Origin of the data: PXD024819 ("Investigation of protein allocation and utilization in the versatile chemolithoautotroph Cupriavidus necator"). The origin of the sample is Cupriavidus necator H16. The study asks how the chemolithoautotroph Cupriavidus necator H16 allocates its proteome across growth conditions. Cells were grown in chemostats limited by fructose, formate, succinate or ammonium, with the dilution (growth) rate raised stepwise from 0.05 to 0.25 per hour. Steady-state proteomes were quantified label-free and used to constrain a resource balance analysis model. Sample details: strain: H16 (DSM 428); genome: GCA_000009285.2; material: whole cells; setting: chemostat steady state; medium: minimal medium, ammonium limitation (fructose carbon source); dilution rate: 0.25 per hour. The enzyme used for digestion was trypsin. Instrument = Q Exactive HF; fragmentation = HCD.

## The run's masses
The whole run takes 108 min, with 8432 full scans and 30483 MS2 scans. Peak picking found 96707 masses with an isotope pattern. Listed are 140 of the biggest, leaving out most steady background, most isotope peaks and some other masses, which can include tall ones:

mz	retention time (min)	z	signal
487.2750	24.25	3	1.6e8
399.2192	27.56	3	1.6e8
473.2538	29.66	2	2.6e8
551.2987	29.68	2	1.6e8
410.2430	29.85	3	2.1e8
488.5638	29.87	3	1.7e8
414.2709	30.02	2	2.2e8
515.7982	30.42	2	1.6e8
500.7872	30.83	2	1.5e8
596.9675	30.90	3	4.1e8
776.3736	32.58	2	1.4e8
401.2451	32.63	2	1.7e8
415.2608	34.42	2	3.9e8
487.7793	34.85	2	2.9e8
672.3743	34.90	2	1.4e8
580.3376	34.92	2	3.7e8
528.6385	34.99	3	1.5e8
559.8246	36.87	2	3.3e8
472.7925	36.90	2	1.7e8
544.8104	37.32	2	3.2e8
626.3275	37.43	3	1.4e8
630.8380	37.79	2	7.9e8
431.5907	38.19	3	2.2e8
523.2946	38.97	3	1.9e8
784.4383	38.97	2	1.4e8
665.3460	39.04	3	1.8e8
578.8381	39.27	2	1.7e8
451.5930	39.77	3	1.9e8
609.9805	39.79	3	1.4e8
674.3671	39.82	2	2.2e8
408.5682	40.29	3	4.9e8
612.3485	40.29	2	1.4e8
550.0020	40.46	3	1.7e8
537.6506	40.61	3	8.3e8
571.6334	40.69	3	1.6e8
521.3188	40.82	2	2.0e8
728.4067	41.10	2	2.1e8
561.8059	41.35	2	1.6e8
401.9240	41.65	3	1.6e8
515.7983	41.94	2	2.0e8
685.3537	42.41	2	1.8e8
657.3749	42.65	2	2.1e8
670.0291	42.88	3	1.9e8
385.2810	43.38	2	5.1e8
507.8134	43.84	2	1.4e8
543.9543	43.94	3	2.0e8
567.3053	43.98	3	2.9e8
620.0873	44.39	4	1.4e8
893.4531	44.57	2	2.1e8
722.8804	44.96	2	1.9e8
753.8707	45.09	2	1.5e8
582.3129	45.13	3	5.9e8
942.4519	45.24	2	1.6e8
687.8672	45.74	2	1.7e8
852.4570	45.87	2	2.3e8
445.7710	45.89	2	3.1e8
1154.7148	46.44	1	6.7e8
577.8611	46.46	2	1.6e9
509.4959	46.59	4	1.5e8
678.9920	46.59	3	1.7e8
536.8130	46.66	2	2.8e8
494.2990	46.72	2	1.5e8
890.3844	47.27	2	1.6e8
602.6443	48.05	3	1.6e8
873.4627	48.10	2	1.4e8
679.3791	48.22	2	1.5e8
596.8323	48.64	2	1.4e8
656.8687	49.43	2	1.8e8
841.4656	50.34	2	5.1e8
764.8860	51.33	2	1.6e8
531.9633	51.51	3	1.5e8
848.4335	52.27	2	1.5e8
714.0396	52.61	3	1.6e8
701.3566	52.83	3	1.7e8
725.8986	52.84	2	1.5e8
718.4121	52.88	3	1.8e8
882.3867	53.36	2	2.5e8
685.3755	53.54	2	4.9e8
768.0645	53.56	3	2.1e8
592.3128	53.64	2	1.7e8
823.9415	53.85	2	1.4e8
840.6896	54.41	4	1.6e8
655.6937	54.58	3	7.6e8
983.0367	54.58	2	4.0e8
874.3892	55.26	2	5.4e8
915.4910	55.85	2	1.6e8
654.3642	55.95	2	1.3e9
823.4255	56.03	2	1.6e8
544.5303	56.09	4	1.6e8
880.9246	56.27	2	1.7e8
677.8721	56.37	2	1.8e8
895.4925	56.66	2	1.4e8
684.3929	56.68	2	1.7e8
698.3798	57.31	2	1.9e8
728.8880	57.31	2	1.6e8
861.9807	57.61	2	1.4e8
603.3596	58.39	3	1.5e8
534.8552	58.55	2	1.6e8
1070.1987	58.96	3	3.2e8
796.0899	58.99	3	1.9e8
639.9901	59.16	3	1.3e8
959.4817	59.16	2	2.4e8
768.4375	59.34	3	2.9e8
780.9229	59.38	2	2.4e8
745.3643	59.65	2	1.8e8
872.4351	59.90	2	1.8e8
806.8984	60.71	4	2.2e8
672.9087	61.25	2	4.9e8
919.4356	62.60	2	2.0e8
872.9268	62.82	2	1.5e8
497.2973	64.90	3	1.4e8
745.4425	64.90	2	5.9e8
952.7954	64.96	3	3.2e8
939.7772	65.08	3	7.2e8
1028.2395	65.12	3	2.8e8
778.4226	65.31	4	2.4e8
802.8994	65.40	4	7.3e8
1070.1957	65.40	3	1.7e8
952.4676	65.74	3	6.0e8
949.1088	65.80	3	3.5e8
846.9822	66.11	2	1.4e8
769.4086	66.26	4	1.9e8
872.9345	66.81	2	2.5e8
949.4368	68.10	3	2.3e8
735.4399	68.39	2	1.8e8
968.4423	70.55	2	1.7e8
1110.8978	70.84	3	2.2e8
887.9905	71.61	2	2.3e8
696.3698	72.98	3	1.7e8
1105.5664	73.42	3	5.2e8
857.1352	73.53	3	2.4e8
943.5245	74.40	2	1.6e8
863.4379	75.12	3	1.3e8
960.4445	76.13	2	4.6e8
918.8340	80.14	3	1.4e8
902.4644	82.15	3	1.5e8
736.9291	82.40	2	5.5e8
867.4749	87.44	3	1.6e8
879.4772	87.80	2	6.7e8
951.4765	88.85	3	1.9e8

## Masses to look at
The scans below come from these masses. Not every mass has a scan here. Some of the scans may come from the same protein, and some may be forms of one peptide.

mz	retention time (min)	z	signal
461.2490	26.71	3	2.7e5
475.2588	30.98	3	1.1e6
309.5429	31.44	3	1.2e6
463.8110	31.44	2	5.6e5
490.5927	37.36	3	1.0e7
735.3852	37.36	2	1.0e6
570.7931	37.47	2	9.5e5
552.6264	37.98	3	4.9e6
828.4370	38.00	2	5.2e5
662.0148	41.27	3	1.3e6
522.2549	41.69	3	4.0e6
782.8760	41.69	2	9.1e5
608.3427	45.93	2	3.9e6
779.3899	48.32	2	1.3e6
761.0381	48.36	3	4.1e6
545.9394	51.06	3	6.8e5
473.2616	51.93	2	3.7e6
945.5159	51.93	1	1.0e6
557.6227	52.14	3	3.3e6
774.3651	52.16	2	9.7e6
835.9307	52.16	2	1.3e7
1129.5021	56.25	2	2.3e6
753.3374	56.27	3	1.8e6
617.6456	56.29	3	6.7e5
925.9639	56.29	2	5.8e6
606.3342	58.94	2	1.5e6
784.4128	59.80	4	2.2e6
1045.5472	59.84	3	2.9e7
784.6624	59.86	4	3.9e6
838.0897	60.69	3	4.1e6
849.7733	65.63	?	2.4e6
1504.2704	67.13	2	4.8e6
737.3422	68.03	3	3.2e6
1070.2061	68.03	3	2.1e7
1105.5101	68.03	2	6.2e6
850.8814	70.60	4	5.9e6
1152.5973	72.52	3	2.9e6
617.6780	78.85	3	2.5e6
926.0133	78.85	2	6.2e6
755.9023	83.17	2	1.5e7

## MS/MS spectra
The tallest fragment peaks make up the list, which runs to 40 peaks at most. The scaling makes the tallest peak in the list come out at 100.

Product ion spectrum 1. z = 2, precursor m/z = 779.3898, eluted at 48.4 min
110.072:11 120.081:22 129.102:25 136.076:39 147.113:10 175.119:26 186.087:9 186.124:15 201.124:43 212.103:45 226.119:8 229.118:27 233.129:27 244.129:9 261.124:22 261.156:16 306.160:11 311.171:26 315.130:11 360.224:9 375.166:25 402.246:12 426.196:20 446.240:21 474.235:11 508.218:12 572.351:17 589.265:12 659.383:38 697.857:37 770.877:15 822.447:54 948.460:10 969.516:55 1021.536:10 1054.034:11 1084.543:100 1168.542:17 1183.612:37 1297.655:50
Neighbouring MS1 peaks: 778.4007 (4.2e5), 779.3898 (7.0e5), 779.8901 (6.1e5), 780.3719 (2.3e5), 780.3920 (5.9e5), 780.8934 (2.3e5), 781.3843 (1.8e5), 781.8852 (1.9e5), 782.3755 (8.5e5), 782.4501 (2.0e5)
Proposed sequence: YPNVDFYSGIVQR
Probability: 0.99
Matched peaks: F immonium at 120.081, Y immonium at 136.076, y1 at 175.119, internal PN at 212.103, a2 at 233.129, b2 at 261.124, internal PNV at 311.171, b3 at 375.166, y3 at 402.246, internal PNVD at 426.196, a4 at 446.240, b4 at 474.235, y5 at 572.351, b5 at 589.265, y6 at 659.383, y12^2 at 697.857, prec-17^2 at 770.877, y7 at 822.447, y8 at 969.516, y9 at 1084.543, y10 at 1183.612, y11 at 1297.655

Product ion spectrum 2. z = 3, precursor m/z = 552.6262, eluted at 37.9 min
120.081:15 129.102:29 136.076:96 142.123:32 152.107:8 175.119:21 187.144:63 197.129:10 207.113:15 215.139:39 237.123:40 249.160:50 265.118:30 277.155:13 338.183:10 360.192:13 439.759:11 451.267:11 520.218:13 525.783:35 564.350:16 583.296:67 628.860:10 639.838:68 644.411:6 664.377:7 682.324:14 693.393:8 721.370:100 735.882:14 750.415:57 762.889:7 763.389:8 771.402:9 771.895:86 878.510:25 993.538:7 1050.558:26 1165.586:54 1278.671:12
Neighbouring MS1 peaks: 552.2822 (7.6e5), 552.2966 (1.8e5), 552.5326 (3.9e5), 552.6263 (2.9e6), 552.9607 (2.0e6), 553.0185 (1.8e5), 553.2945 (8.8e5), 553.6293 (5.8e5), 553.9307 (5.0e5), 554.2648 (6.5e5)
Proposed sequence: ITYIDGDKGELLYR
Probability: 0.99
Matched peaks: Y immonium at 136.076, y1 at 175.119, a2 at 187.144, b2-18 at 197.129, b2 at 215.139, internal TY-28 at 237.123, internal YI-28 at 249.160, internal TY at 265.118, internal YI at 277.155, y2 at 338.183, b3-18 at 360.192, y7^2 at 439.759, y3 at 451.267, y9^2 at 525.783, y4 at 564.350, y10^2 at 583.296, y11^2 at 639.838, y5 at 693.393, y12^2 at 721.370, y6 at 750.415, y13-18^2 at 762.889, y13-18^2 iso1 at 763.389, y13^2 at 771.895, y7 at 878.510, y8 at 993.538, y9 at 1050.558, y10 at 1165.586, y11 at 1278.671

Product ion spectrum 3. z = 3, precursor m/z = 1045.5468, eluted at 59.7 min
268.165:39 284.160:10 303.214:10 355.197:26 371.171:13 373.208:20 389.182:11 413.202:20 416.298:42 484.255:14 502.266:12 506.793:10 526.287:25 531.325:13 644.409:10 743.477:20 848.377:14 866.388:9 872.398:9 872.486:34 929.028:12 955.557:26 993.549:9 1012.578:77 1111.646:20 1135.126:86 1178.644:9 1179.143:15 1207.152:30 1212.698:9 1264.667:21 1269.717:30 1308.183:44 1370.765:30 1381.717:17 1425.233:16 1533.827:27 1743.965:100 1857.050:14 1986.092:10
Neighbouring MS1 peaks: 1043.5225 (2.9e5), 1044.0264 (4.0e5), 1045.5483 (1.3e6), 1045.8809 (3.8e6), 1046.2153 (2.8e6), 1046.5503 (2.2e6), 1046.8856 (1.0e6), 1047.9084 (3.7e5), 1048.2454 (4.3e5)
Proposed sequence: ATLSFSDGSPSVELPIYTGTVGPDVIDIRK
Probability: 0.99
Matched peaks: b3-18 at 268.165, internal PSV at 284.160, y2 at 303.214, b4-18 at 355.197, b4 at 373.208, internal PSVE at 413.202, y3 at 416.298, b5-18 at 502.266, y9^2 at 506.793, internal PSVEL at 526.287, y4 at 531.325, y5 at 644.409, y6 at 743.477, b9-18 at 848.377, b9 at 866.388, y16^2 at 872.486, y17^2 at 929.028, y8 at 955.557, y18^2 at 993.549, y9 at 1012.578, y10 at 1111.646, y21^2 at 1135.126, y22^2 at 1178.644, y22^2 iso1 at 1179.143, y23^2 at 1207.152, y11 at 1212.698, y24^2 at 1264.667, y12 at 1269.717, y25^2 at 1308.183, y13 at 1370.765, y26^2 at 1381.717, y27^2 at 1425.233, y14 at 1533.827, y16 at 1743.965, y17 at 1857.050, y18 at 1986.092

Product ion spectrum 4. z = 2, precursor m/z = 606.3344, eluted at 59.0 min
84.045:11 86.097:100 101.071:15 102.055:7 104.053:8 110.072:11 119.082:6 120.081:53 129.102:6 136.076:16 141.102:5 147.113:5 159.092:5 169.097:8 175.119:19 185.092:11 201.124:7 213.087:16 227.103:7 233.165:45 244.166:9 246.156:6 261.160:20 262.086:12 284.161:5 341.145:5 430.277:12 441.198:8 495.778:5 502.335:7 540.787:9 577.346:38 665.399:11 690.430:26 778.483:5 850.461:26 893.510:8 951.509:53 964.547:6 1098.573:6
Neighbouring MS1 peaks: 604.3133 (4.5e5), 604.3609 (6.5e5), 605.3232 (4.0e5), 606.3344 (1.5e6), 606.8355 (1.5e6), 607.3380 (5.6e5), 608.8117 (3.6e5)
Proposed sequence: LFTC(cam)IFALAR
Probability: 0.99
Matched peaks: L/I immonium at 86.097, F immonium at 120.081, y1 at 175.119, a2 at 233.165, y2 at 246.156, b2 at 261.160, internal TC(cam) at 262.086, y4 at 430.277, y9-18^2 at 540.787, y5 at 577.346, y6 at 690.430, y7 at 850.461, y8 at 951.509, y9 at 1098.573

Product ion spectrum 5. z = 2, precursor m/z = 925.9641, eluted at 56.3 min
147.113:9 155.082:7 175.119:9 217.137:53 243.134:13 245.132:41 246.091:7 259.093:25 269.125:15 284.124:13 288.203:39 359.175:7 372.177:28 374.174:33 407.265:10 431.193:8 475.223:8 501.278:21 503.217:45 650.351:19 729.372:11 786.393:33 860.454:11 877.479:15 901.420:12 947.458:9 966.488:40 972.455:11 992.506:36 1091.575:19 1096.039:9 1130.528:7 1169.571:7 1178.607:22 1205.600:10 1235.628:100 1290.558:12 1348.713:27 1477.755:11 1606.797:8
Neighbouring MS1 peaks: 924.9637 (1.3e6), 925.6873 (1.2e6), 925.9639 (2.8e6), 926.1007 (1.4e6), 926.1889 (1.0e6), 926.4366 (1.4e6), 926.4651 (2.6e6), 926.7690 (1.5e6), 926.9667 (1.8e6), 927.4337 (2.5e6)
Proposed sequence: MLEEIGSVDNINEFIK
Probability: 0.99
Matched peaks: y1 at 147.113, a2 at 217.137, internal LE at 243.134, b2 at 245.132, internal EE at 259.093, internal LEE at 372.177, b3 at 374.174, y3 at 407.265, a4 at 475.223, b4 at 503.217, y5 at 650.351, y7 at 877.479, y8 at 992.506, y9 at 1091.575, y10 at 1178.607, y11 at 1235.628, y12 at 1348.713, y13 at 1477.755, y14 at 1606.797
Further peaks fit a co-eluting peptide: NMITGAAQMDGAILVC(cam)SAADGPMPQTR, 3+, precursor 926.10. Ions: y1 at 175.119, b2 at 246.091, b3 at 359.175, y4 at 501.278, y6 at 729.372, y7 at 786.393, y8 at 901.420, y9 at 972.455, y11 at 1130.528, y12 at 1290.558

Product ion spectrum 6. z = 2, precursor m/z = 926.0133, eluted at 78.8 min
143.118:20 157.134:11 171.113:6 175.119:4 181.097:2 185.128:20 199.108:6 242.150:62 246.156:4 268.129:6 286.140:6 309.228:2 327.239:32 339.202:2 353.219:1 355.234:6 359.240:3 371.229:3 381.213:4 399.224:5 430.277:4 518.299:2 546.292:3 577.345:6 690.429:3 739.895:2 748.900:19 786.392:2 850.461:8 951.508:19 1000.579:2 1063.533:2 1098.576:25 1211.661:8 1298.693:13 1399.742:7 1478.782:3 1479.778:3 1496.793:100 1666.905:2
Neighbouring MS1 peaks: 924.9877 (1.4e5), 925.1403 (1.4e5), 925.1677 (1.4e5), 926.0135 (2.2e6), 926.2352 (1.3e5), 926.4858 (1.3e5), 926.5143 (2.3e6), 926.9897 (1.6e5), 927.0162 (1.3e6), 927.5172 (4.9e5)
Compared with scan 4, this peptide measures about 639.36 Da heavier. The peaks in common include that scan's y1, y2, y4, y5, y6, y7, y8 and y9.
Proposed sequence: ALGIPTSLFTC(cam)IFALAR
Probability: 0.99
Matched peaks: internal LG-28 at 143.118, a2 at 157.134, internal LG at 171.113, y1 at 175.119, internal PT-18 at 181.097, b2 at 185.128, internal PT at 199.108, b3 at 242.150, y2 at 246.156, internal PTS-18 at 268.129, internal PTS at 286.140, a4 at 327.239, b4 at 355.234, y3 at 359.240, internal IPTS at 399.224, y4 at 430.277, internal PTSLF at 546.292, y5 at 577.345, y6 at 690.429, y13-18^2 at 739.895, y13^2 at 748.900, y7 at 850.461, y8 at 951.508, y9 at 1098.576, y10 at 1211.661, y11 at 1298.693, y12 at 1399.742, y13-18 at 1478.782, y13-17 at 1479.778, y13 at 1496.793, y15 at 1666.905

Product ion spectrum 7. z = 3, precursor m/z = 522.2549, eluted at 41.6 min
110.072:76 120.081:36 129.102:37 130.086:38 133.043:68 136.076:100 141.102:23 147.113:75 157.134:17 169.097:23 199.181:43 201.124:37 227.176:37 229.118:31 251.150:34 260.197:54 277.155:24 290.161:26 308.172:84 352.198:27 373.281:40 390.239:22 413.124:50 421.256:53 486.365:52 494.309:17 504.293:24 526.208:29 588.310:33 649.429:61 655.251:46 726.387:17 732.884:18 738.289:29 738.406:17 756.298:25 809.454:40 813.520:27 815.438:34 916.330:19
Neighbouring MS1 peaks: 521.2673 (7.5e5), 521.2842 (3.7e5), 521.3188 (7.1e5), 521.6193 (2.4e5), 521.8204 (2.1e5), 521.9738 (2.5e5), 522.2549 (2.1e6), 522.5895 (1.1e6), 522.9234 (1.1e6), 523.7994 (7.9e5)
Proposed sequence: C(cam)DHLETC(cam)YLLLK
Probability: 0.99
Matched peaks: H immonium at 110.072, y1-18 at 129.102, y1-17 at 130.086, a1 at 133.043, Y immonium at 136.076, y1 at 147.113, internal LL-28 at 199.181, internal LL at 227.176, internal HL at 251.150, y2 at 260.197, internal YL at 277.155, y3 at 373.281, internal YLL at 390.239, b3 at 413.124, y4 at 486.365, b4 at 526.208, y5 at 649.429, b5 at 655.251, b6-18 at 738.289, b6 at 756.298, y6 at 809.454, b7 at 916.330

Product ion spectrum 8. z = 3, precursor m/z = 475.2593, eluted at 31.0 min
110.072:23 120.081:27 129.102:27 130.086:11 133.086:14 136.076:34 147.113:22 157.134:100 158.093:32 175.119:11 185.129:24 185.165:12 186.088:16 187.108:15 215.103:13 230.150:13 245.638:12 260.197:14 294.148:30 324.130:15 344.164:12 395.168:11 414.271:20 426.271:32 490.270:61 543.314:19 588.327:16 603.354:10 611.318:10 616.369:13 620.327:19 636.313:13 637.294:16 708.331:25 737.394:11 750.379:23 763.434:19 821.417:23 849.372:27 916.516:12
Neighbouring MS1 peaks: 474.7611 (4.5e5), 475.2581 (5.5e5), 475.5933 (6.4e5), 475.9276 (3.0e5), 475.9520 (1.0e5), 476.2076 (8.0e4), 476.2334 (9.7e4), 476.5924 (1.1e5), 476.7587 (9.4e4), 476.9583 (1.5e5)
Proposed sequence: ALEGHAEILPVM(ox)K
Probability: 0.99
Matched peaks: H immonium at 110.072, y1-18 at 129.102, y1-17 at 130.086, y1 at 147.113, a2 at 157.134, b2 at 185.129, y2-64 at 230.150, y4^2 at 245.638, y2 at 294.148, internal EGH at 324.130, internal PVM(ox) at 344.164, internal EGHA at 395.168, y4-64 at 426.271, y4 at 490.270, y11-64^2 at 588.327, y5 at 603.354, y11-18^2 at 611.318, y11^2 at 620.327, b7 at 708.331, b8 at 821.417, y8 at 916.516

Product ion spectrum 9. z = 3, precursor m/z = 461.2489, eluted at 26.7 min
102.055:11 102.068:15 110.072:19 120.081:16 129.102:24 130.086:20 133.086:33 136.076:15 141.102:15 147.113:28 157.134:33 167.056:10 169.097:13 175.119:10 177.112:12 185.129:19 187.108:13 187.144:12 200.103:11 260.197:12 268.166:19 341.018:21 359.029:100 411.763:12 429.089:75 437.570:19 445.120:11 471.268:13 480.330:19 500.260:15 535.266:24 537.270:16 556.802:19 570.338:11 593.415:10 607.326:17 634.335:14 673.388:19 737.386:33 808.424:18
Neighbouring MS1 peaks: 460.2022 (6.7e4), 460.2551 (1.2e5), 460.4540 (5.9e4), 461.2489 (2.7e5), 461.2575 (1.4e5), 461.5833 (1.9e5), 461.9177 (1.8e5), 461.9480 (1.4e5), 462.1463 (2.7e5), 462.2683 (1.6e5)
Proposed sequence: APTLGEHTDTVLK
Probability: 0.90
Matched peaks: E immonium at 102.055, H immonium at 110.072, y1-18 at 129.102, y1-17 at 130.086, a2 at 141.102, y1 at 147.113, b2 at 169.097, y2 at 260.197, y12^3 at 437.570, y9^2 at 500.260, y10^2 at 556.802, y11^2 at 607.326

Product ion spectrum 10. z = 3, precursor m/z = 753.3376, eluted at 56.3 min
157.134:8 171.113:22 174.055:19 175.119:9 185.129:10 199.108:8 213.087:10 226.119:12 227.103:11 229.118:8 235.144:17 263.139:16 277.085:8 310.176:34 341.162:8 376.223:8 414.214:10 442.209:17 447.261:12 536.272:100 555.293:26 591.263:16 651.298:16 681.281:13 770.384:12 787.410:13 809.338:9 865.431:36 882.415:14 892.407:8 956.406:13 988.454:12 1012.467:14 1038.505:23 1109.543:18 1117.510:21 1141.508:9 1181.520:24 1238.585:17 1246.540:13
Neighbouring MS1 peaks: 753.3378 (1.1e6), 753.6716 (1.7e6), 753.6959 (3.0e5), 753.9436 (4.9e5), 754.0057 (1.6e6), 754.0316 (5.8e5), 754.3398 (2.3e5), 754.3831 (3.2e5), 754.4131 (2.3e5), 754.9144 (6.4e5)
Proposed sequence: TPGWISQW(diox)EEM(ox)ITDPEYK
Probability: 0.90
Matched peaks: a2 at 171.113, b2 at 199.108, internal DP at 213.087, internal PE at 227.103, internal EM(ox) at 277.085, y2 at 310.176, internal PGW at 341.162, a4 at 414.214, b4 at 442.209, y4 at 536.272, b5 at 555.293, y5 at 651.298, b7 at 770.384, y7 at 865.431, b8 at 988.454, y8 at 1012.467, y9 at 1141.508, b10 at 1246.540

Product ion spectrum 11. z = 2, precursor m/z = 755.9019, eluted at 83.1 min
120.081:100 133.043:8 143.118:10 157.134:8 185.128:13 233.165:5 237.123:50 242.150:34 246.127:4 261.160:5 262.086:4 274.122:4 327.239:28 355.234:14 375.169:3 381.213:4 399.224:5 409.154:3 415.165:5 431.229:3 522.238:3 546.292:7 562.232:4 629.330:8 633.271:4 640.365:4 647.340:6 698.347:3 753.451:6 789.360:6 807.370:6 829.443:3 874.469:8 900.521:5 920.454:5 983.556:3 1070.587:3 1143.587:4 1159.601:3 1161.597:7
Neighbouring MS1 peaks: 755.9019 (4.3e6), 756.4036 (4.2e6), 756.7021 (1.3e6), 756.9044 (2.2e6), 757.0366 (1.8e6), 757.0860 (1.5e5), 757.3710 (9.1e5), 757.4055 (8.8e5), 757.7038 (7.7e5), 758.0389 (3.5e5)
Against scan 6, the neutral mass is about 340.22 Da lighter. Recurring here: that scan's b2, b3 and b4. Moved by the same mass: that scan's y5 to 237.123 (y2 here).
Proposed sequence: ALGIPTSLFTC(cam)IFA
Probability: 0.99
Matched peaks: F immonium at 120.081, C(cam) immonium at 133.043, a2 at 157.134, b2 at 185.128, internal LF-28 at 233.165, y2 at 237.123, b3 at 242.150, internal C(cam)I-28 at 246.127, internal LF at 261.160, internal TC(cam) at 262.086, internal C(cam)I at 274.122, a4 at 327.239, b4 at 355.234, internal TC(cam)I at 375.169, internal IPTS at 399.224, internal FTC(cam) at 409.154, internal LFTC(cam) at 522.238, internal PTSLF at 546.292, b7 at 640.365, internal PTSLFT at 647.340, b8 at 753.451, b9 at 900.521, b10-18 at 983.556, b11-18 at 1143.587, b11 at 1161.597

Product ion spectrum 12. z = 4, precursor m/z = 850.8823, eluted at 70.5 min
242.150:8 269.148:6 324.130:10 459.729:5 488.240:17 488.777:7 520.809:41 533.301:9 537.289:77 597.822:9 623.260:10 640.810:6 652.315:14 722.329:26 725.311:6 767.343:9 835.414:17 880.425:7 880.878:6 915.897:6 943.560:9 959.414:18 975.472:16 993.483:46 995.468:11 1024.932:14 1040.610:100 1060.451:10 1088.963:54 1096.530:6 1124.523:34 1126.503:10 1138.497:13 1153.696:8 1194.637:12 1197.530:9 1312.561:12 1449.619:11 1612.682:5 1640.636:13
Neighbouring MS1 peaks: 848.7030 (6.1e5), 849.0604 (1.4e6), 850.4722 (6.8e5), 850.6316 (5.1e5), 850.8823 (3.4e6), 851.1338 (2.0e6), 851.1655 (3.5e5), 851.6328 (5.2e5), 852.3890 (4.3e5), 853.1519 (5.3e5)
Proposed sequence: DAHPMAVLTGMVGAMSAFYHDAMDIDDPHQR picked at isotope +1
Probability: 0.99
Matched peaks: y4^2 at 269.148, b3 at 324.130, b9-18^2 at 459.729, b10-18^2 at 488.240, y4 at 537.289, b6 at 623.260, b13^2 at 640.810, y5 at 652.315, b7 at 722.329, y12^2 at 725.311, y6 at 767.343, b8 at 835.414, y7 at 880.425, y15^2 at 915.897, y16^2 at 959.414, b10-18 at 975.472, b10 at 993.483, y17^2 at 1024.932, y18^2 at 1060.451, y19^2 at 1088.963, a11 at 1096.530, b11 at 1124.523, y9 at 1126.503, y20^2 at 1138.497, y10 at 1197.530, y11 at 1312.561, y12 at 1449.619, y13 at 1612.682

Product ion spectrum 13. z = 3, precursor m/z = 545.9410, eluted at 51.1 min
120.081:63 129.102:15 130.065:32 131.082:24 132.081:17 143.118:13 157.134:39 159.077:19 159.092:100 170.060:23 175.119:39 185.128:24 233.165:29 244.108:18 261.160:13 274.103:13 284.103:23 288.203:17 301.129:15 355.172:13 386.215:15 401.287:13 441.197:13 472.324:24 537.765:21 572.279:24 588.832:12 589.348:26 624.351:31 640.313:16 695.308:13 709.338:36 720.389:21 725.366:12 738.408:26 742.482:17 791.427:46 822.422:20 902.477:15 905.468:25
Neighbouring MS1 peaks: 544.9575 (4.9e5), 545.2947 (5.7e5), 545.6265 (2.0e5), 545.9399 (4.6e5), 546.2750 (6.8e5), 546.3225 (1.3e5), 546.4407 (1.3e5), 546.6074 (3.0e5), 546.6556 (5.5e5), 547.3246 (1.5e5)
Proposed sequence: WGLGWDVLHADNPR
Probability: 0.99
Matched peaks: W immonium at 159.092, y1 at 175.119, b2 at 244.108, y6^2 at 355.172, y3 at 386.215, y5 at 572.279, y11^2 at 640.313, y6 at 709.338, y13^2 at 725.366, y7 at 822.422

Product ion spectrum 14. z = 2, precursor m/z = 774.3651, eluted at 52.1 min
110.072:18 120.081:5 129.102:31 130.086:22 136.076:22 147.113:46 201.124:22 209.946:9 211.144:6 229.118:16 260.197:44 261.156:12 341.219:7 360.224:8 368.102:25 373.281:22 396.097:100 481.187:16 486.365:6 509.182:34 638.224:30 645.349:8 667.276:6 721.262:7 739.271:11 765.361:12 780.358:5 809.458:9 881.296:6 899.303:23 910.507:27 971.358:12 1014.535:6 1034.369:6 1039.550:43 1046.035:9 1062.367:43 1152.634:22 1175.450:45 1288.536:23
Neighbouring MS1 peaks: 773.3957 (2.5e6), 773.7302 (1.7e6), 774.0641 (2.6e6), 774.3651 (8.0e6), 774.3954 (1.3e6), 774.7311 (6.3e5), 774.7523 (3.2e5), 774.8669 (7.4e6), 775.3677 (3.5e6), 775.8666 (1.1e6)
Relative to scan 7, the neutral mass is about 17.03 Da lighter. Recurring here: that scan's y1, y2, y3, y4 and y6. Shifted by that mass: that scan's b3 to 396.097, b4 to 509.182, b5 to 638.224, b6 to 739.271, b7 to 899.303.
Proposed sequence: C(pyrocam)DHLETC(cam)YLLLK
Probability: 0.75
Next best: other (confidence 0.25)
Matched peaks: H immonium at 110.072, y1-18 at 129.102, y1-17 at 130.086, Y immonium at 136.076, y1 at 147.113, y2 at 260.197, a3 at 368.102, y3 at 373.281, b3 at 396.097, a4 at 481.187, y4 at 486.365, b4 at 509.182, b5 at 638.224, y10^2 at 645.349, b6-18 at 721.262, b6 at 739.271, prec-18^2 at 765.361, y6 at 809.458, b7-18 at 881.296, b7 at 899.303, y7 at 910.507, a8 at 1034.369, y8 at 1039.550, b8 at 1062.367, y9 at 1152.634, b9 at 1175.450, b10 at 1288.536

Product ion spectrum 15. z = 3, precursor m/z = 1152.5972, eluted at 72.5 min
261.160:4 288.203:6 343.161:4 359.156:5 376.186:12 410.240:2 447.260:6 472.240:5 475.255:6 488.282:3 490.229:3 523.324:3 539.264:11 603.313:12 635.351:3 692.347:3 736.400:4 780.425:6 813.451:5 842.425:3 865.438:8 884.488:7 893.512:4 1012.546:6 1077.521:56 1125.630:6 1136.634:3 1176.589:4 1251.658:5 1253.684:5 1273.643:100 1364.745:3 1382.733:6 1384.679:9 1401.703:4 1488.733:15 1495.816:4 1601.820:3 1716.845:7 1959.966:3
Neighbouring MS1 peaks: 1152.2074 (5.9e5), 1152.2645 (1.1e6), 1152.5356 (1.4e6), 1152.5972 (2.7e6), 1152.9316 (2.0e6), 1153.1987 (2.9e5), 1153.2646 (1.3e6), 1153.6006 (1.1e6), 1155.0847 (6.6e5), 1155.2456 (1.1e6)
Proposed sequence: FIDVQPIAGALGAEISGVDLSQPVPDETFAEIR picked at isotope +1
Probability: 0.99
Matched peaks: b2 at 261.160, y2 at 288.203, internal DVQ at 343.161, internal SGVD at 359.156, b3 at 376.186, internal QPIA at 410.240, a4 at 447.260, b4 at 475.255, y4 at 488.282, internal PIAGAL at 523.324, y9^2 at 539.264, b5 at 603.313, y5 at 635.351, y12-18^2 at 692.347, y6 at 736.400, b7 at 813.451, y7 at 865.438, b8 at 884.488, b10 at 1012.546, y9 at 1077.521, b11 at 1125.630, y10 at 1176.589, b13 at 1253.684, y11 at 1273.643, b14 at 1382.733, y12-17 at 1384.679, y12 at 1401.703, y13 at 1488.733, b15 at 1495.816, y14 at 1601.820, y15 at 1716.845, y18 at 1959.966

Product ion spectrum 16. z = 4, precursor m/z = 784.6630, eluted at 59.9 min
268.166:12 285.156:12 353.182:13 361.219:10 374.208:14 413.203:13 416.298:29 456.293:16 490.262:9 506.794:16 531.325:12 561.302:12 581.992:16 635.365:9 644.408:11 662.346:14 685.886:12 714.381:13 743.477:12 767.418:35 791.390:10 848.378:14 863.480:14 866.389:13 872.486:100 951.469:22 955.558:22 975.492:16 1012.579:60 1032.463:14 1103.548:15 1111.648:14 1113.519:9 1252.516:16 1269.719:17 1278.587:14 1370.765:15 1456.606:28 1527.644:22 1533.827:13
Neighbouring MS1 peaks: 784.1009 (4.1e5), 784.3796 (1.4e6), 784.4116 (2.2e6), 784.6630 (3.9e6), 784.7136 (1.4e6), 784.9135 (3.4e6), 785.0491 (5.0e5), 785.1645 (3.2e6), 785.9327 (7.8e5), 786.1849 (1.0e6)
Proposed sequence: ATLSFSDGSPSVELPIYTGTVGPDVIDIRK picked at isotope +1
Probability: 0.90
Matched peaks: b3-18 at 268.166, internal PIY at 374.208, internal PSVE at 413.203, y3 at 416.298, y9^2 at 506.794, y4 at 531.325, y16^3 at 581.992, y12^2 at 635.365, y5 at 644.408, y13^2 at 685.886, y6 at 743.477, y14^2 at 767.418, b9-18 at 848.378, y16-18^2 at 863.480, b9 at 866.389, y16^2 at 872.486, y8 at 955.558, y9 at 1012.579, b11-18 at 1032.463, y10 at 1111.648, y12 at 1269.719, b13 at 1278.587, y13 at 1370.765, y14 at 1533.827

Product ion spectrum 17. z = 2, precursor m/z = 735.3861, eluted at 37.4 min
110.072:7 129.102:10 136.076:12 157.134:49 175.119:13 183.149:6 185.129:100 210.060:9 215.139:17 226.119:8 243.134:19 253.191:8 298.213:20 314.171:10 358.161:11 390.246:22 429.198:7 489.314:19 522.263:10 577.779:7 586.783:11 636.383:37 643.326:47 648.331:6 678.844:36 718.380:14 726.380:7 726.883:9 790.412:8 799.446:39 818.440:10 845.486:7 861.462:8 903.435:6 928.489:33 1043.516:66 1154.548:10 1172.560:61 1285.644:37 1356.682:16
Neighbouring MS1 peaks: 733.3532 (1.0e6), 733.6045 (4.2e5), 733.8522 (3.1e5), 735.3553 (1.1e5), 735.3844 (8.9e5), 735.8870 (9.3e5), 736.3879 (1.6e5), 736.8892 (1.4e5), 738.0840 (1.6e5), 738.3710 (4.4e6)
Proposed sequence: IALEDEYFVSRK
Probability: 0.99
Matched peaks: y1-18 at 129.102, Y immonium at 136.076, a2 at 157.134, b2 at 185.129, internal LE-28 at 215.139, internal LE at 243.134, b3 at 298.213, internal ALE at 314.171, internal LED at 358.161, y3 at 390.246, internal ALED at 429.198, y4 at 489.314, y8^2 at 522.263, y9-18^2 at 577.779, y9^2 at 586.783, y5 at 636.383, y10^2 at 643.326, y11^2 at 678.844, prec-18^2 at 726.380, prec-18^2 iso1 at 726.883, y6 at 799.446, y7 at 928.489, y8 at 1043.516, y9-18 at 1154.548, y9 at 1172.560, y10 at 1285.644, y11 at 1356.682

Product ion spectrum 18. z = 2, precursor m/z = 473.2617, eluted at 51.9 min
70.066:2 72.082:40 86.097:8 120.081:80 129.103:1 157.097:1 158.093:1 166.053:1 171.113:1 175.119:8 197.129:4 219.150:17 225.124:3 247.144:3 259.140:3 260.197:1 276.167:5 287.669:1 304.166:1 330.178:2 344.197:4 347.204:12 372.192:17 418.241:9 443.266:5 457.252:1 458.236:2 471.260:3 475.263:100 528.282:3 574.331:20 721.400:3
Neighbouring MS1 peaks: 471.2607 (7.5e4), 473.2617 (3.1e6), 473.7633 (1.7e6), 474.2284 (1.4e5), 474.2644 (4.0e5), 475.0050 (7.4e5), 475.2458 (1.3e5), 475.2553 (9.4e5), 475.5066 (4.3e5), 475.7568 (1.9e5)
Proposed sequence: (pyro)-QLFVGAATR
Probability: 0.99
Matched peaks: V immonium at 72.082, L/I immonium at 86.097, F immonium at 120.081, internal VG-28 at 129.103, internal VG at 157.097, y1-17 at 158.093, y1 at 175.119, a2 at 197.129, internal FV-28 at 219.150, b2 at 225.124, internal FV at 247.144, y2-17 at 259.140, y2 at 276.167, y6^2 at 287.669, internal FVG at 304.166, y3-17 at 330.178, a3 at 344.197, y3 at 347.204, b3 at 372.192, y4 at 418.241, a4 at 443.266, y5-18 at 457.252, y5-17 at 458.236, b4 at 471.260, y5 at 475.263, b5 at 528.282, y6 at 574.331, y7 at 721.400

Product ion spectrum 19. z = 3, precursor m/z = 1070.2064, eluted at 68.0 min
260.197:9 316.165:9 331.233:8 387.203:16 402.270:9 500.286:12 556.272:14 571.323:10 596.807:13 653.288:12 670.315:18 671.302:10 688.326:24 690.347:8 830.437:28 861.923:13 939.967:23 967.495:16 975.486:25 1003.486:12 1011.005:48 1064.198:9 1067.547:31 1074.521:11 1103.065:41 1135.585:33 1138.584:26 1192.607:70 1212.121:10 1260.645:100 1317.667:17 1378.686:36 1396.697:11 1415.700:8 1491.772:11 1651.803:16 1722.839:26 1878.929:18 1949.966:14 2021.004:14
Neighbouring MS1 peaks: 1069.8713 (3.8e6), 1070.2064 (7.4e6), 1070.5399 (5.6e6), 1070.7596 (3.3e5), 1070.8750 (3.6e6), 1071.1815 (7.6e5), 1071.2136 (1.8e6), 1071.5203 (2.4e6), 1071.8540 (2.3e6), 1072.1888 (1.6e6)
Proposed sequence: LAGSSGTNPFAAIAAGVAC(cam)LWGPAHGGANEAALK picked at isotope +1
Probability: 0.99
Matched peaks: y2 at 260.197, internal PFA at 316.165, y3 at 331.233, internal PFAA at 387.203, y4 at 402.270, internal PFAAI at 500.286, b7-18 at 556.272, internal PFAAIA at 571.323, y13^2 at 596.807, b8-18 at 670.315, b8-17 at 671.302, b8 at 688.326, y9 at 830.437, y17^2 at 861.923, y19^2 at 939.967, y10 at 967.495, y20^2 at 975.486, b11 at 1003.486, y21^2 at 1011.005, prec-17^3 at 1064.198, y22^2 at 1067.547, b12 at 1074.521, y23^2 at 1103.065, y12 at 1135.585, y24^2 at 1138.584, y13 at 1192.607, y25^2 at 1212.121, y26^2 at 1260.645, y27^2 at 1317.667, y14 at 1378.686, y29^2 at 1396.697, y15 at 1491.772, y16 at 1651.803, y17 at 1722.839, y19 at 1878.929, y20 at 1949.966, y21 at 2021.004

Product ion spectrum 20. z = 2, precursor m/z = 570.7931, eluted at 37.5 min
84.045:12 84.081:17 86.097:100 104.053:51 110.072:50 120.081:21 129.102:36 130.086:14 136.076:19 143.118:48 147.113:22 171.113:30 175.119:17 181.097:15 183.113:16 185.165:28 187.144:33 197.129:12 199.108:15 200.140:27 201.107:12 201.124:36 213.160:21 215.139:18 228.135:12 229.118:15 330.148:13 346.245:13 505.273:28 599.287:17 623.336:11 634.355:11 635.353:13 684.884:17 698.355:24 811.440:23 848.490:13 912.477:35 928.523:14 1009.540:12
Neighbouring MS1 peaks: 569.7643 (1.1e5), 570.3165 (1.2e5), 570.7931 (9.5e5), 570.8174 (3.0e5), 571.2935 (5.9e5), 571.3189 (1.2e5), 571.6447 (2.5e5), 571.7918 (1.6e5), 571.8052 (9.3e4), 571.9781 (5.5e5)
Proposed sequence: MPTLVAM(ox)AYK
Probability: 0.99
Matched peaks: K-17 immonium at 84.081, L/I immonium at 86.097, M immonium at 104.053, y1-18 at 129.102, y1-17 at 130.086, Y immonium at 136.076, y1 at 147.113, a2 at 201.107, b3 at 330.148, y9^2 at 505.273, y5 at 599.287, y6-64 at 634.355, y6 at 698.355, y7 at 811.440, y8-64 at 848.490, y9 at 1009.540

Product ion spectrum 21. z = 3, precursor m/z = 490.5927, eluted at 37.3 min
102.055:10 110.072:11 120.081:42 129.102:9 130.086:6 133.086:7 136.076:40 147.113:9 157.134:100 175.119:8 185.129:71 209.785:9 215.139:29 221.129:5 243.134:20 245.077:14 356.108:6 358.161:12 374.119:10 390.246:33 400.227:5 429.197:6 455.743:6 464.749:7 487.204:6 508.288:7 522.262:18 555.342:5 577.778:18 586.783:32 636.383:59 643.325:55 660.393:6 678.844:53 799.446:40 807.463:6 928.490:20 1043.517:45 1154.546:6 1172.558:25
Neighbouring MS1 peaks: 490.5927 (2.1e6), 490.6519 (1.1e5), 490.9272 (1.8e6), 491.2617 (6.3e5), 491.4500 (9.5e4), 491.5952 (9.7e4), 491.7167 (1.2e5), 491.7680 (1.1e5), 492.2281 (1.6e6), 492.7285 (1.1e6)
The same neutral mass as scan 17, in a different charge state and at about the same time. Shared peaks include scan 17's y6, y7, y8, y8^2, y9, y9^2, y10^2 and y11^2.
Proposed sequence: IALEDEYFVSRK
Probability: 0.99
Matched peaks: E immonium at 102.055, F immonium at 120.081, y1-18 at 129.102, y1-17 at 130.086, Y immonium at 136.076, y1 at 147.113, a2 at 157.134, b2 at 185.129, internal LE-28 at 215.139, internal LE at 243.134, internal ED at 245.077, internal EDE-18 at 356.108, internal LED at 358.161, internal EDE at 374.119, y3 at 390.246, y6^2 at 400.227, internal ALED at 429.197, y7-18^2 at 455.743, y7^2 at 464.749, internal LEDE at 487.204, y8^2 at 522.262, y9-18^2 at 577.778, y9^2 at 586.783, y5 at 636.383, y10^2 at 643.325, y11^2 at 678.844, y6 at 799.446, y7 at 928.490, y8 at 1043.517, y9-18 at 1154.546, y9 at 1172.558

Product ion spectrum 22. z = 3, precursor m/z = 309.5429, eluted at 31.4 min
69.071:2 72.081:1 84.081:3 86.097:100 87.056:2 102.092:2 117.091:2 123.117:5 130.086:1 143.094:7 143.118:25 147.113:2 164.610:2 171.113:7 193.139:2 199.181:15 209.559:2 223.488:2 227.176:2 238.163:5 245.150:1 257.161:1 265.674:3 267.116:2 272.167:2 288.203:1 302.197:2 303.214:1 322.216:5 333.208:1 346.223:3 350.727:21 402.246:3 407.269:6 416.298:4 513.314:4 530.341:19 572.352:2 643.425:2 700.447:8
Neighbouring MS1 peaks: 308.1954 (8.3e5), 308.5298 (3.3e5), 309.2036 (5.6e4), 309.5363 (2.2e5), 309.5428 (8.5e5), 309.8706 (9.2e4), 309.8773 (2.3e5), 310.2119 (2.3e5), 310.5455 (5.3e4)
Proposed sequence: LIGLNLRK
Probability: 0.99
Matched peaks: K-17 immonium at 84.081, L/I immonium at 86.097, N immonium at 87.056, y1-17 at 130.086, internal IG-28 at 143.118, y1 at 147.113, internal IG at 171.113, a2 at 199.181, b2 at 227.176, y4-17^2 at 257.161, y4^2 at 265.674, y2 at 303.214, y5^2 at 322.216, y6^2 at 350.727, y7^2 at 407.269, y3 at 416.298, y4-17 at 513.314, y4 at 530.341, y5 at 643.425, y6 at 700.447

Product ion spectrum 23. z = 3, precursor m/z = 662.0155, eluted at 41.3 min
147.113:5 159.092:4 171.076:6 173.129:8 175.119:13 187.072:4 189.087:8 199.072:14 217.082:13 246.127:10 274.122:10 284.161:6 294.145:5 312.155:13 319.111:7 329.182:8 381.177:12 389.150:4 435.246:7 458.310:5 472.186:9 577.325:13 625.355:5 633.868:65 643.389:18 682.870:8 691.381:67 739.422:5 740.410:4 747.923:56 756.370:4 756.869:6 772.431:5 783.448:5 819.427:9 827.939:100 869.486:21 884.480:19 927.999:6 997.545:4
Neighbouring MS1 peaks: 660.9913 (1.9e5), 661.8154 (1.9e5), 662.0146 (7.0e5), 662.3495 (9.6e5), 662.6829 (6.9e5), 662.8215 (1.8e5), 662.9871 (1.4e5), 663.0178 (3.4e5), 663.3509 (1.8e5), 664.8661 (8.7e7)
Proposed sequence: ESIC(cam)IDLRQPEGQALVR
Probability: 0.99
Matched peaks: y1 at 175.119, internal EG at 187.072, a2 at 189.087, b2-18 at 199.072, b2 at 217.082, internal IC(cam)-28 at 246.127, internal IC(cam) at 274.122, b3-18 at 312.155, internal C(cam)ID at 389.150, y8^2 at 435.246, y4 at 458.310, b4-18 at 472.186, y10^2 at 577.325, y11-17^2 at 625.355, y11^2 at 633.868, y6 at 643.389, y12-17^2 at 682.870, y12^2 at 691.381, y13^2 at 747.923, y7 at 772.431, y14-17^2 at 819.427, y14^2 at 827.939, y8 at 869.486, y15^2 at 884.480, y16^2 at 927.999, y9 at 997.545

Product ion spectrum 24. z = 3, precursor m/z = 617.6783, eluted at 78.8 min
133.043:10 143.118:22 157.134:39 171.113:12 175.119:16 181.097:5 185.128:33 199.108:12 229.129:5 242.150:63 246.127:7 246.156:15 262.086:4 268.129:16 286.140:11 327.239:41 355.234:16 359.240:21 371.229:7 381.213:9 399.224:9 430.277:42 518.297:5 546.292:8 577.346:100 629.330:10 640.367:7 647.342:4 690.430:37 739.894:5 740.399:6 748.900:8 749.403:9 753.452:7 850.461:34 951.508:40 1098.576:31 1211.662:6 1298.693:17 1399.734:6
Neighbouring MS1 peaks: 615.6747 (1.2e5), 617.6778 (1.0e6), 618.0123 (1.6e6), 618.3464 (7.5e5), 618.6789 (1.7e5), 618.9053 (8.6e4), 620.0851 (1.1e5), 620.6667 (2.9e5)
The same neutral mass as scan 6, at another charge and at about the same time. Recurring here: scan 6's y6, y7, y8, y9, y10, y11, y12 and y13^2.
Proposed sequence: ALGIPTSLFTC(cam)IFALAR
Probability: 0.99
Matched peaks: C(cam) immonium at 133.043, internal LG-28 at 143.118, a2 at 157.134, internal LG at 171.113, y1 at 175.119, internal PT-18 at 181.097, b2 at 185.128, internal PT at 199.108, y2-17 at 229.129, b3 at 242.150, y2 at 246.156, internal TC(cam) at 262.086, internal PTS-18 at 268.129, internal PTS at 286.140, a4 at 327.239, b4 at 355.234, y3 at 359.240, internal IPTS at 399.224, y4 at 430.277, internal PTSLF at 546.292, y5 at 577.346, b7 at 640.367, internal PTSLFT at 647.342, y6 at 690.430, y13-18^2 at 739.894, y13-18^2 iso1 at 740.399, y13^2 at 748.900, y13^2 iso1 at 749.403, b8 at 753.452, y7 at 850.461, y8 at 951.508, y9 at 1098.576, y10 at 1211.662, y11 at 1298.693, y12 at 1399.734

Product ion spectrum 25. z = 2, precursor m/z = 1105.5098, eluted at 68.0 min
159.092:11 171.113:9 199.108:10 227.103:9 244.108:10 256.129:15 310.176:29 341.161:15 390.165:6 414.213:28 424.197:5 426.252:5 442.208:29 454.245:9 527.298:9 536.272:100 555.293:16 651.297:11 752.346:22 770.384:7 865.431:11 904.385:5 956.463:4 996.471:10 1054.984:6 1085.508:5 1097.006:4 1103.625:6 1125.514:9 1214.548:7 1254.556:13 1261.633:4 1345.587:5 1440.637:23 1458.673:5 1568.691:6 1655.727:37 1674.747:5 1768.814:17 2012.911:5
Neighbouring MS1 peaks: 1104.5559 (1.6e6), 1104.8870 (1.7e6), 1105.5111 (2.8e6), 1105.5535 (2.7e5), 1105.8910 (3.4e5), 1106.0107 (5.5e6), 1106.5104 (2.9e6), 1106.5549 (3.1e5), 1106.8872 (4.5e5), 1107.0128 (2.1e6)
Relative to scan 10, this peptide measures about 47.99 Da lighter. Shared peaks include that scan's b2, b4, b5, b7, y2, y4, y5 and y7.
Proposed sequence: TPGWISQWEEMITDPEYK
Probability: 0.99
Matched peaks: W immonium at 159.092, a2 at 171.113, b2 at 199.108, internal PE at 227.103, internal GW at 244.108, b3 at 256.129, y2 at 310.176, internal PGW at 341.161, internal PEY at 390.165, a4 at 414.213, b4-18 at 424.197, b4 at 442.208, internal PGWI at 454.245, a5 at 527.298, y4 at 536.272, b5 at 555.293, y5 at 651.297, y6 at 752.346, b7 at 770.384, y7 at 865.431, b8 at 956.463, y8 at 996.471, y17^2 at 1054.984, b9 at 1085.508, prec-17^2 at 1097.006, y9 at 1125.514, b10 at 1214.548, y10 at 1254.556, b11 at 1345.587, y11 at 1440.637, b12 at 1458.673, y12 at 1568.691, y13 at 1655.727, b14 at 1674.747, y14 at 1768.814

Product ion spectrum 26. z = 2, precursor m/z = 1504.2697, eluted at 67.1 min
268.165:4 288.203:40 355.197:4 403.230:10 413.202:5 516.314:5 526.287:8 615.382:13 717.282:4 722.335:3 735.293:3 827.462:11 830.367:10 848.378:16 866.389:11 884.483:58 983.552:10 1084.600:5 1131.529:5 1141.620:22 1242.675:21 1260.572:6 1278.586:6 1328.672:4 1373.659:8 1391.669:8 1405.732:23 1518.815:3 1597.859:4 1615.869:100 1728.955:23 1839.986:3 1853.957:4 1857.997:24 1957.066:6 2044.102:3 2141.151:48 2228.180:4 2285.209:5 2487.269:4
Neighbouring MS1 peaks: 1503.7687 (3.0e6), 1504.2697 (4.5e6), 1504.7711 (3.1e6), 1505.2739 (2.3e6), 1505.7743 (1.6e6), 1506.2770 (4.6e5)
Proposed sequence: ATLSFSDGSPSVELPIYTGTVGPDVIDIR picked at isotope +1
Probability: 0.99
Matched peaks: b3-18 at 268.165, y2 at 288.203, b4-18 at 355.197, y3 at 403.230, internal PSVE at 413.202, y4 at 516.314, internal PSVEL at 526.287, y5 at 615.382, b7 at 722.335, y7 at 827.462, b9-18 at 848.378, b9 at 866.389, y8 at 884.483, y9 at 983.552, y10 at 1084.600, b12-18 at 1131.529, y11 at 1141.620, y12 at 1242.675, b13-18 at 1260.572, b13 at 1278.586, b14-18 at 1373.659, b14 at 1391.669, y13 at 1405.732, y14 at 1518.815, y15-18 at 1597.859, y15 at 1615.869, y16 at 1728.955, y17-18 at 1839.986, y17 at 1857.997, y18 at 1957.066, y19 at 2044.102, y20 at 2141.151, y21 at 2228.180, y22 at 2285.209, y24 at 2487.269

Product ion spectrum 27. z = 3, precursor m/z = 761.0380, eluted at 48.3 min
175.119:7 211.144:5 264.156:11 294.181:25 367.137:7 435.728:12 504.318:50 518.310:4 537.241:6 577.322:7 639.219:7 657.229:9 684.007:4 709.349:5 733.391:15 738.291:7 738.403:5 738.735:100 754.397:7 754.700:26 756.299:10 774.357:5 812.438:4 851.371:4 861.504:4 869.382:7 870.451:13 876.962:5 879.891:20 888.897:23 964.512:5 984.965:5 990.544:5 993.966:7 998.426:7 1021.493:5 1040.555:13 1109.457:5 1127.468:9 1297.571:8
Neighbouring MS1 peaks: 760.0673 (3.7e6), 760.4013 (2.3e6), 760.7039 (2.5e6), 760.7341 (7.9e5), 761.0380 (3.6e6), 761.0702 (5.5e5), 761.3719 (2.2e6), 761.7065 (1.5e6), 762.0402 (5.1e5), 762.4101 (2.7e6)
Proposed sequence: ETC(cam)HEVLEELGLHNDPLFK picked at isotope +1
Probability: 0.99
Matched peaks: internal PL at 211.144, y2 at 294.181, internal HND at 367.137, y7^2 at 435.728, y4 at 504.318, y10^2 at 577.322, b5-18 at 639.219, b5 at 657.229, y17^3 at 684.007, y6 at 733.391, b6-18 at 738.291, y13-17^2 at 754.397, prec-18^3 at 754.700, b6 at 756.299, b13^2 at 774.357, y14^2 at 812.438, b7-18 at 851.371, b7 at 869.382, y7 at 870.451, y15^2 at 876.962, b15-18^2 at 879.891, b15^2 at 888.897, b17-18^2 at 984.965, b17^2 at 993.966, b8 at 998.426, y9 at 1040.555, b9-18 at 1109.457, b9 at 1127.468, b11 at 1297.571

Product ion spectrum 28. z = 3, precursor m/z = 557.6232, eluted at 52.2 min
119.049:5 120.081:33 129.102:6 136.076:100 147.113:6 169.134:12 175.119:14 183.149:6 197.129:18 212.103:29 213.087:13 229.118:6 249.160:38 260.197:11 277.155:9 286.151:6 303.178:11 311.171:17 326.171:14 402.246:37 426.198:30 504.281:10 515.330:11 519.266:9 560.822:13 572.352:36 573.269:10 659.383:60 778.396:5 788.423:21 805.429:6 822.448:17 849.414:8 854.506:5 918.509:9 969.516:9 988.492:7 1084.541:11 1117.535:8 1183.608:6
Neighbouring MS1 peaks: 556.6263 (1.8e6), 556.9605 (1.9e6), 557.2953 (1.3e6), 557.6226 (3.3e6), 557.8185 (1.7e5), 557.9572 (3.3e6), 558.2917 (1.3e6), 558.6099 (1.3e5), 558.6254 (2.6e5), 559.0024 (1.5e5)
Compared with scan 1, the neutral mass is about 113.08 Da heavier. The peaks in common include that scan's y1, y3, y5, y6, y7, y8, y9 and y10.
Proposed sequence: LYPNVDFYSGIVQR
Probability: 0.99
Matched peaks: F immonium at 120.081, Y immonium at 136.076, y1 at 175.119, internal PN at 212.103, a2 at 249.160, b2 at 277.155, y2-17 at 286.151, y2 at 303.178, internal PNV at 311.171, y3 at 402.246, internal PNVD at 426.198, y4 at 515.330, y5 at 572.352, internal PNVDF at 573.269, y6 at 659.383, y7 at 822.448, b7 at 849.414, y8 at 969.516, y9 at 1084.541, y10 at 1183.608

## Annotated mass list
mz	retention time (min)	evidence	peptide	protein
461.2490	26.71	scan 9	APTLGEHTDTVLK	CoA transferase (Q0K940)
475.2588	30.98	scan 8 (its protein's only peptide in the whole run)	ALEGHAEILPVM(ox)K	Taurine dioxygenase (Q0KFN2) (rests on one peptide)
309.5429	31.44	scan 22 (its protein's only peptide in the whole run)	LIGLNLRK	DUF2889 domain-containing protein (Q0KE76) (rests on one peptide)
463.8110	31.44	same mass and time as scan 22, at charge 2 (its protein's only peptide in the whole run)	LIGLNLRK	DUF2889 domain-containing protein (Q0KE76) (rests on one peptide)
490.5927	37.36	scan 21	IALEDEYFVSRK	cisY
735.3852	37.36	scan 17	IALEDEYFVSRK	cisY
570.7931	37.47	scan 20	MPTLVAM(ox)AYK	cisY
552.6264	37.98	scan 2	ITYIDGDKGELLYR	cisY
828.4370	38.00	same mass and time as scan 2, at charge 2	ITYIDGDKGELLYR	cisY
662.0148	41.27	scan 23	ESIC(cam)IDLRQPEGQALVR	CoA transferase (Q0K940)
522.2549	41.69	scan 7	C(cam)DHLETC(cam)YLLLK	cisY
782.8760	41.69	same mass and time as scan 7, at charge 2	C(cam)DHLETC(cam)YLLLK	cisY
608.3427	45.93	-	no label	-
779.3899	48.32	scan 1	YPNVDFYSGIVQR	cisY
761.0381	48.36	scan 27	ETC(cam)HEVLEELGLHNDPLFK picked at isotope +1	cisY
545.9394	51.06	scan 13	WGLGWDVLHADNPR	CoA transferase (Q0K940)
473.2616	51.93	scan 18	(pyro)-QLFVGAATR	cisY
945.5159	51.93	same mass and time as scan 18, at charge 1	(pyro)-QLFVGAATR	cisY
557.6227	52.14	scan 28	LYPNVDFYSGIVQR	cisY
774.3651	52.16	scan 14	C(pyrocam)DHLETC(cam)YLLLK (uncertain)	cisY, if the peptide is right
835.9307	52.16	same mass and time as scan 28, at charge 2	LYPNVDFYSGIVQR	cisY
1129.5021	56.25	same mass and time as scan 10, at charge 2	TPGWISQW(diox)EEM(ox)ITDPEYK	cisY
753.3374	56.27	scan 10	TPGWISQW(diox)EEM(ox)ITDPEYK	cisY
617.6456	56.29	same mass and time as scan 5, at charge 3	MLEEIGSVDNINEFIK	cisY
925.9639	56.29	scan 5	MLEEIGSVDNINEFIK	cisY
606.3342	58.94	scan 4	LFTC(cam)IFALAR	cisY
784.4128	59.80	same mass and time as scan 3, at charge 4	ATLSFSDGSPSVELPIYTGTVGPDVIDIRK	cisY
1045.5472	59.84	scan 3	ATLSFSDGSPSVELPIYTGTVGPDVIDIRK	cisY
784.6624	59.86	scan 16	ATLSFSDGSPSVELPIYTGTVGPDVIDIRK picked at isotope +1	cisY
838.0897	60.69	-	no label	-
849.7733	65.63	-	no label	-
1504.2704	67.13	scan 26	ATLSFSDGSPSVELPIYTGTVGPDVIDIR picked at isotope +1	cisY
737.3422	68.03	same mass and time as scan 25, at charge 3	TPGWISQWEEMITDPEYK	cisY
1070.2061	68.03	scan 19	LAGSSGTNPFAAIAAGVAC(cam)LWGPAHGGANEAALK picked at isotope +1	cisY
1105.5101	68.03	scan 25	TPGWISQWEEMITDPEYK	cisY
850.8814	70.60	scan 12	DAHPMAVLTGMVGAMSAFYHDAMDIDDPHQR picked at isotope +1	cisY
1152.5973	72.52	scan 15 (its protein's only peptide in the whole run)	FIDVQPIAGALGAEISGVDLSQPVPDETFAEIR picked at isotope +1	Taurine dioxygenase (Q0KFN2) (rests on one peptide)
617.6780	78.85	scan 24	ALGIPTSLFTC(cam)IFALAR	cisY
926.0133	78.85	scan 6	ALGIPTSLFTC(cam)IFALAR	cisY
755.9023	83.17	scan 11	ALGIPTSLFTC(cam)IFA	cisY

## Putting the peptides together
- Scans 1, 2, 3, 4, 5, 6, 7, 10, 11, 12, 16, 17, 18, 19, 20, 21, 24, 25, 26, 27 and 28: 17 peptides of Citrate synthase (cisY, Q0K8G2). These scans cover residues 8-37, 61-74, 85-96, 132-162, 173-182, 245-294, 325-343, 351-411 and 417-425 of its 433 residues. Scan 14 may belong here too.
- Scans 8 and 15: 2 peptides of Taurine dioxygenase (H16_A0037, Q0KFN2). These scans cover residues 6-38 and 77-89 of its 291 residues.
- Scans 9, 13 and 23: 3 peptides of CoA transferase (H16_A2386, Q0K940). These scans cover residues 68-84, 105-118 and 367-379 of its 398 residues.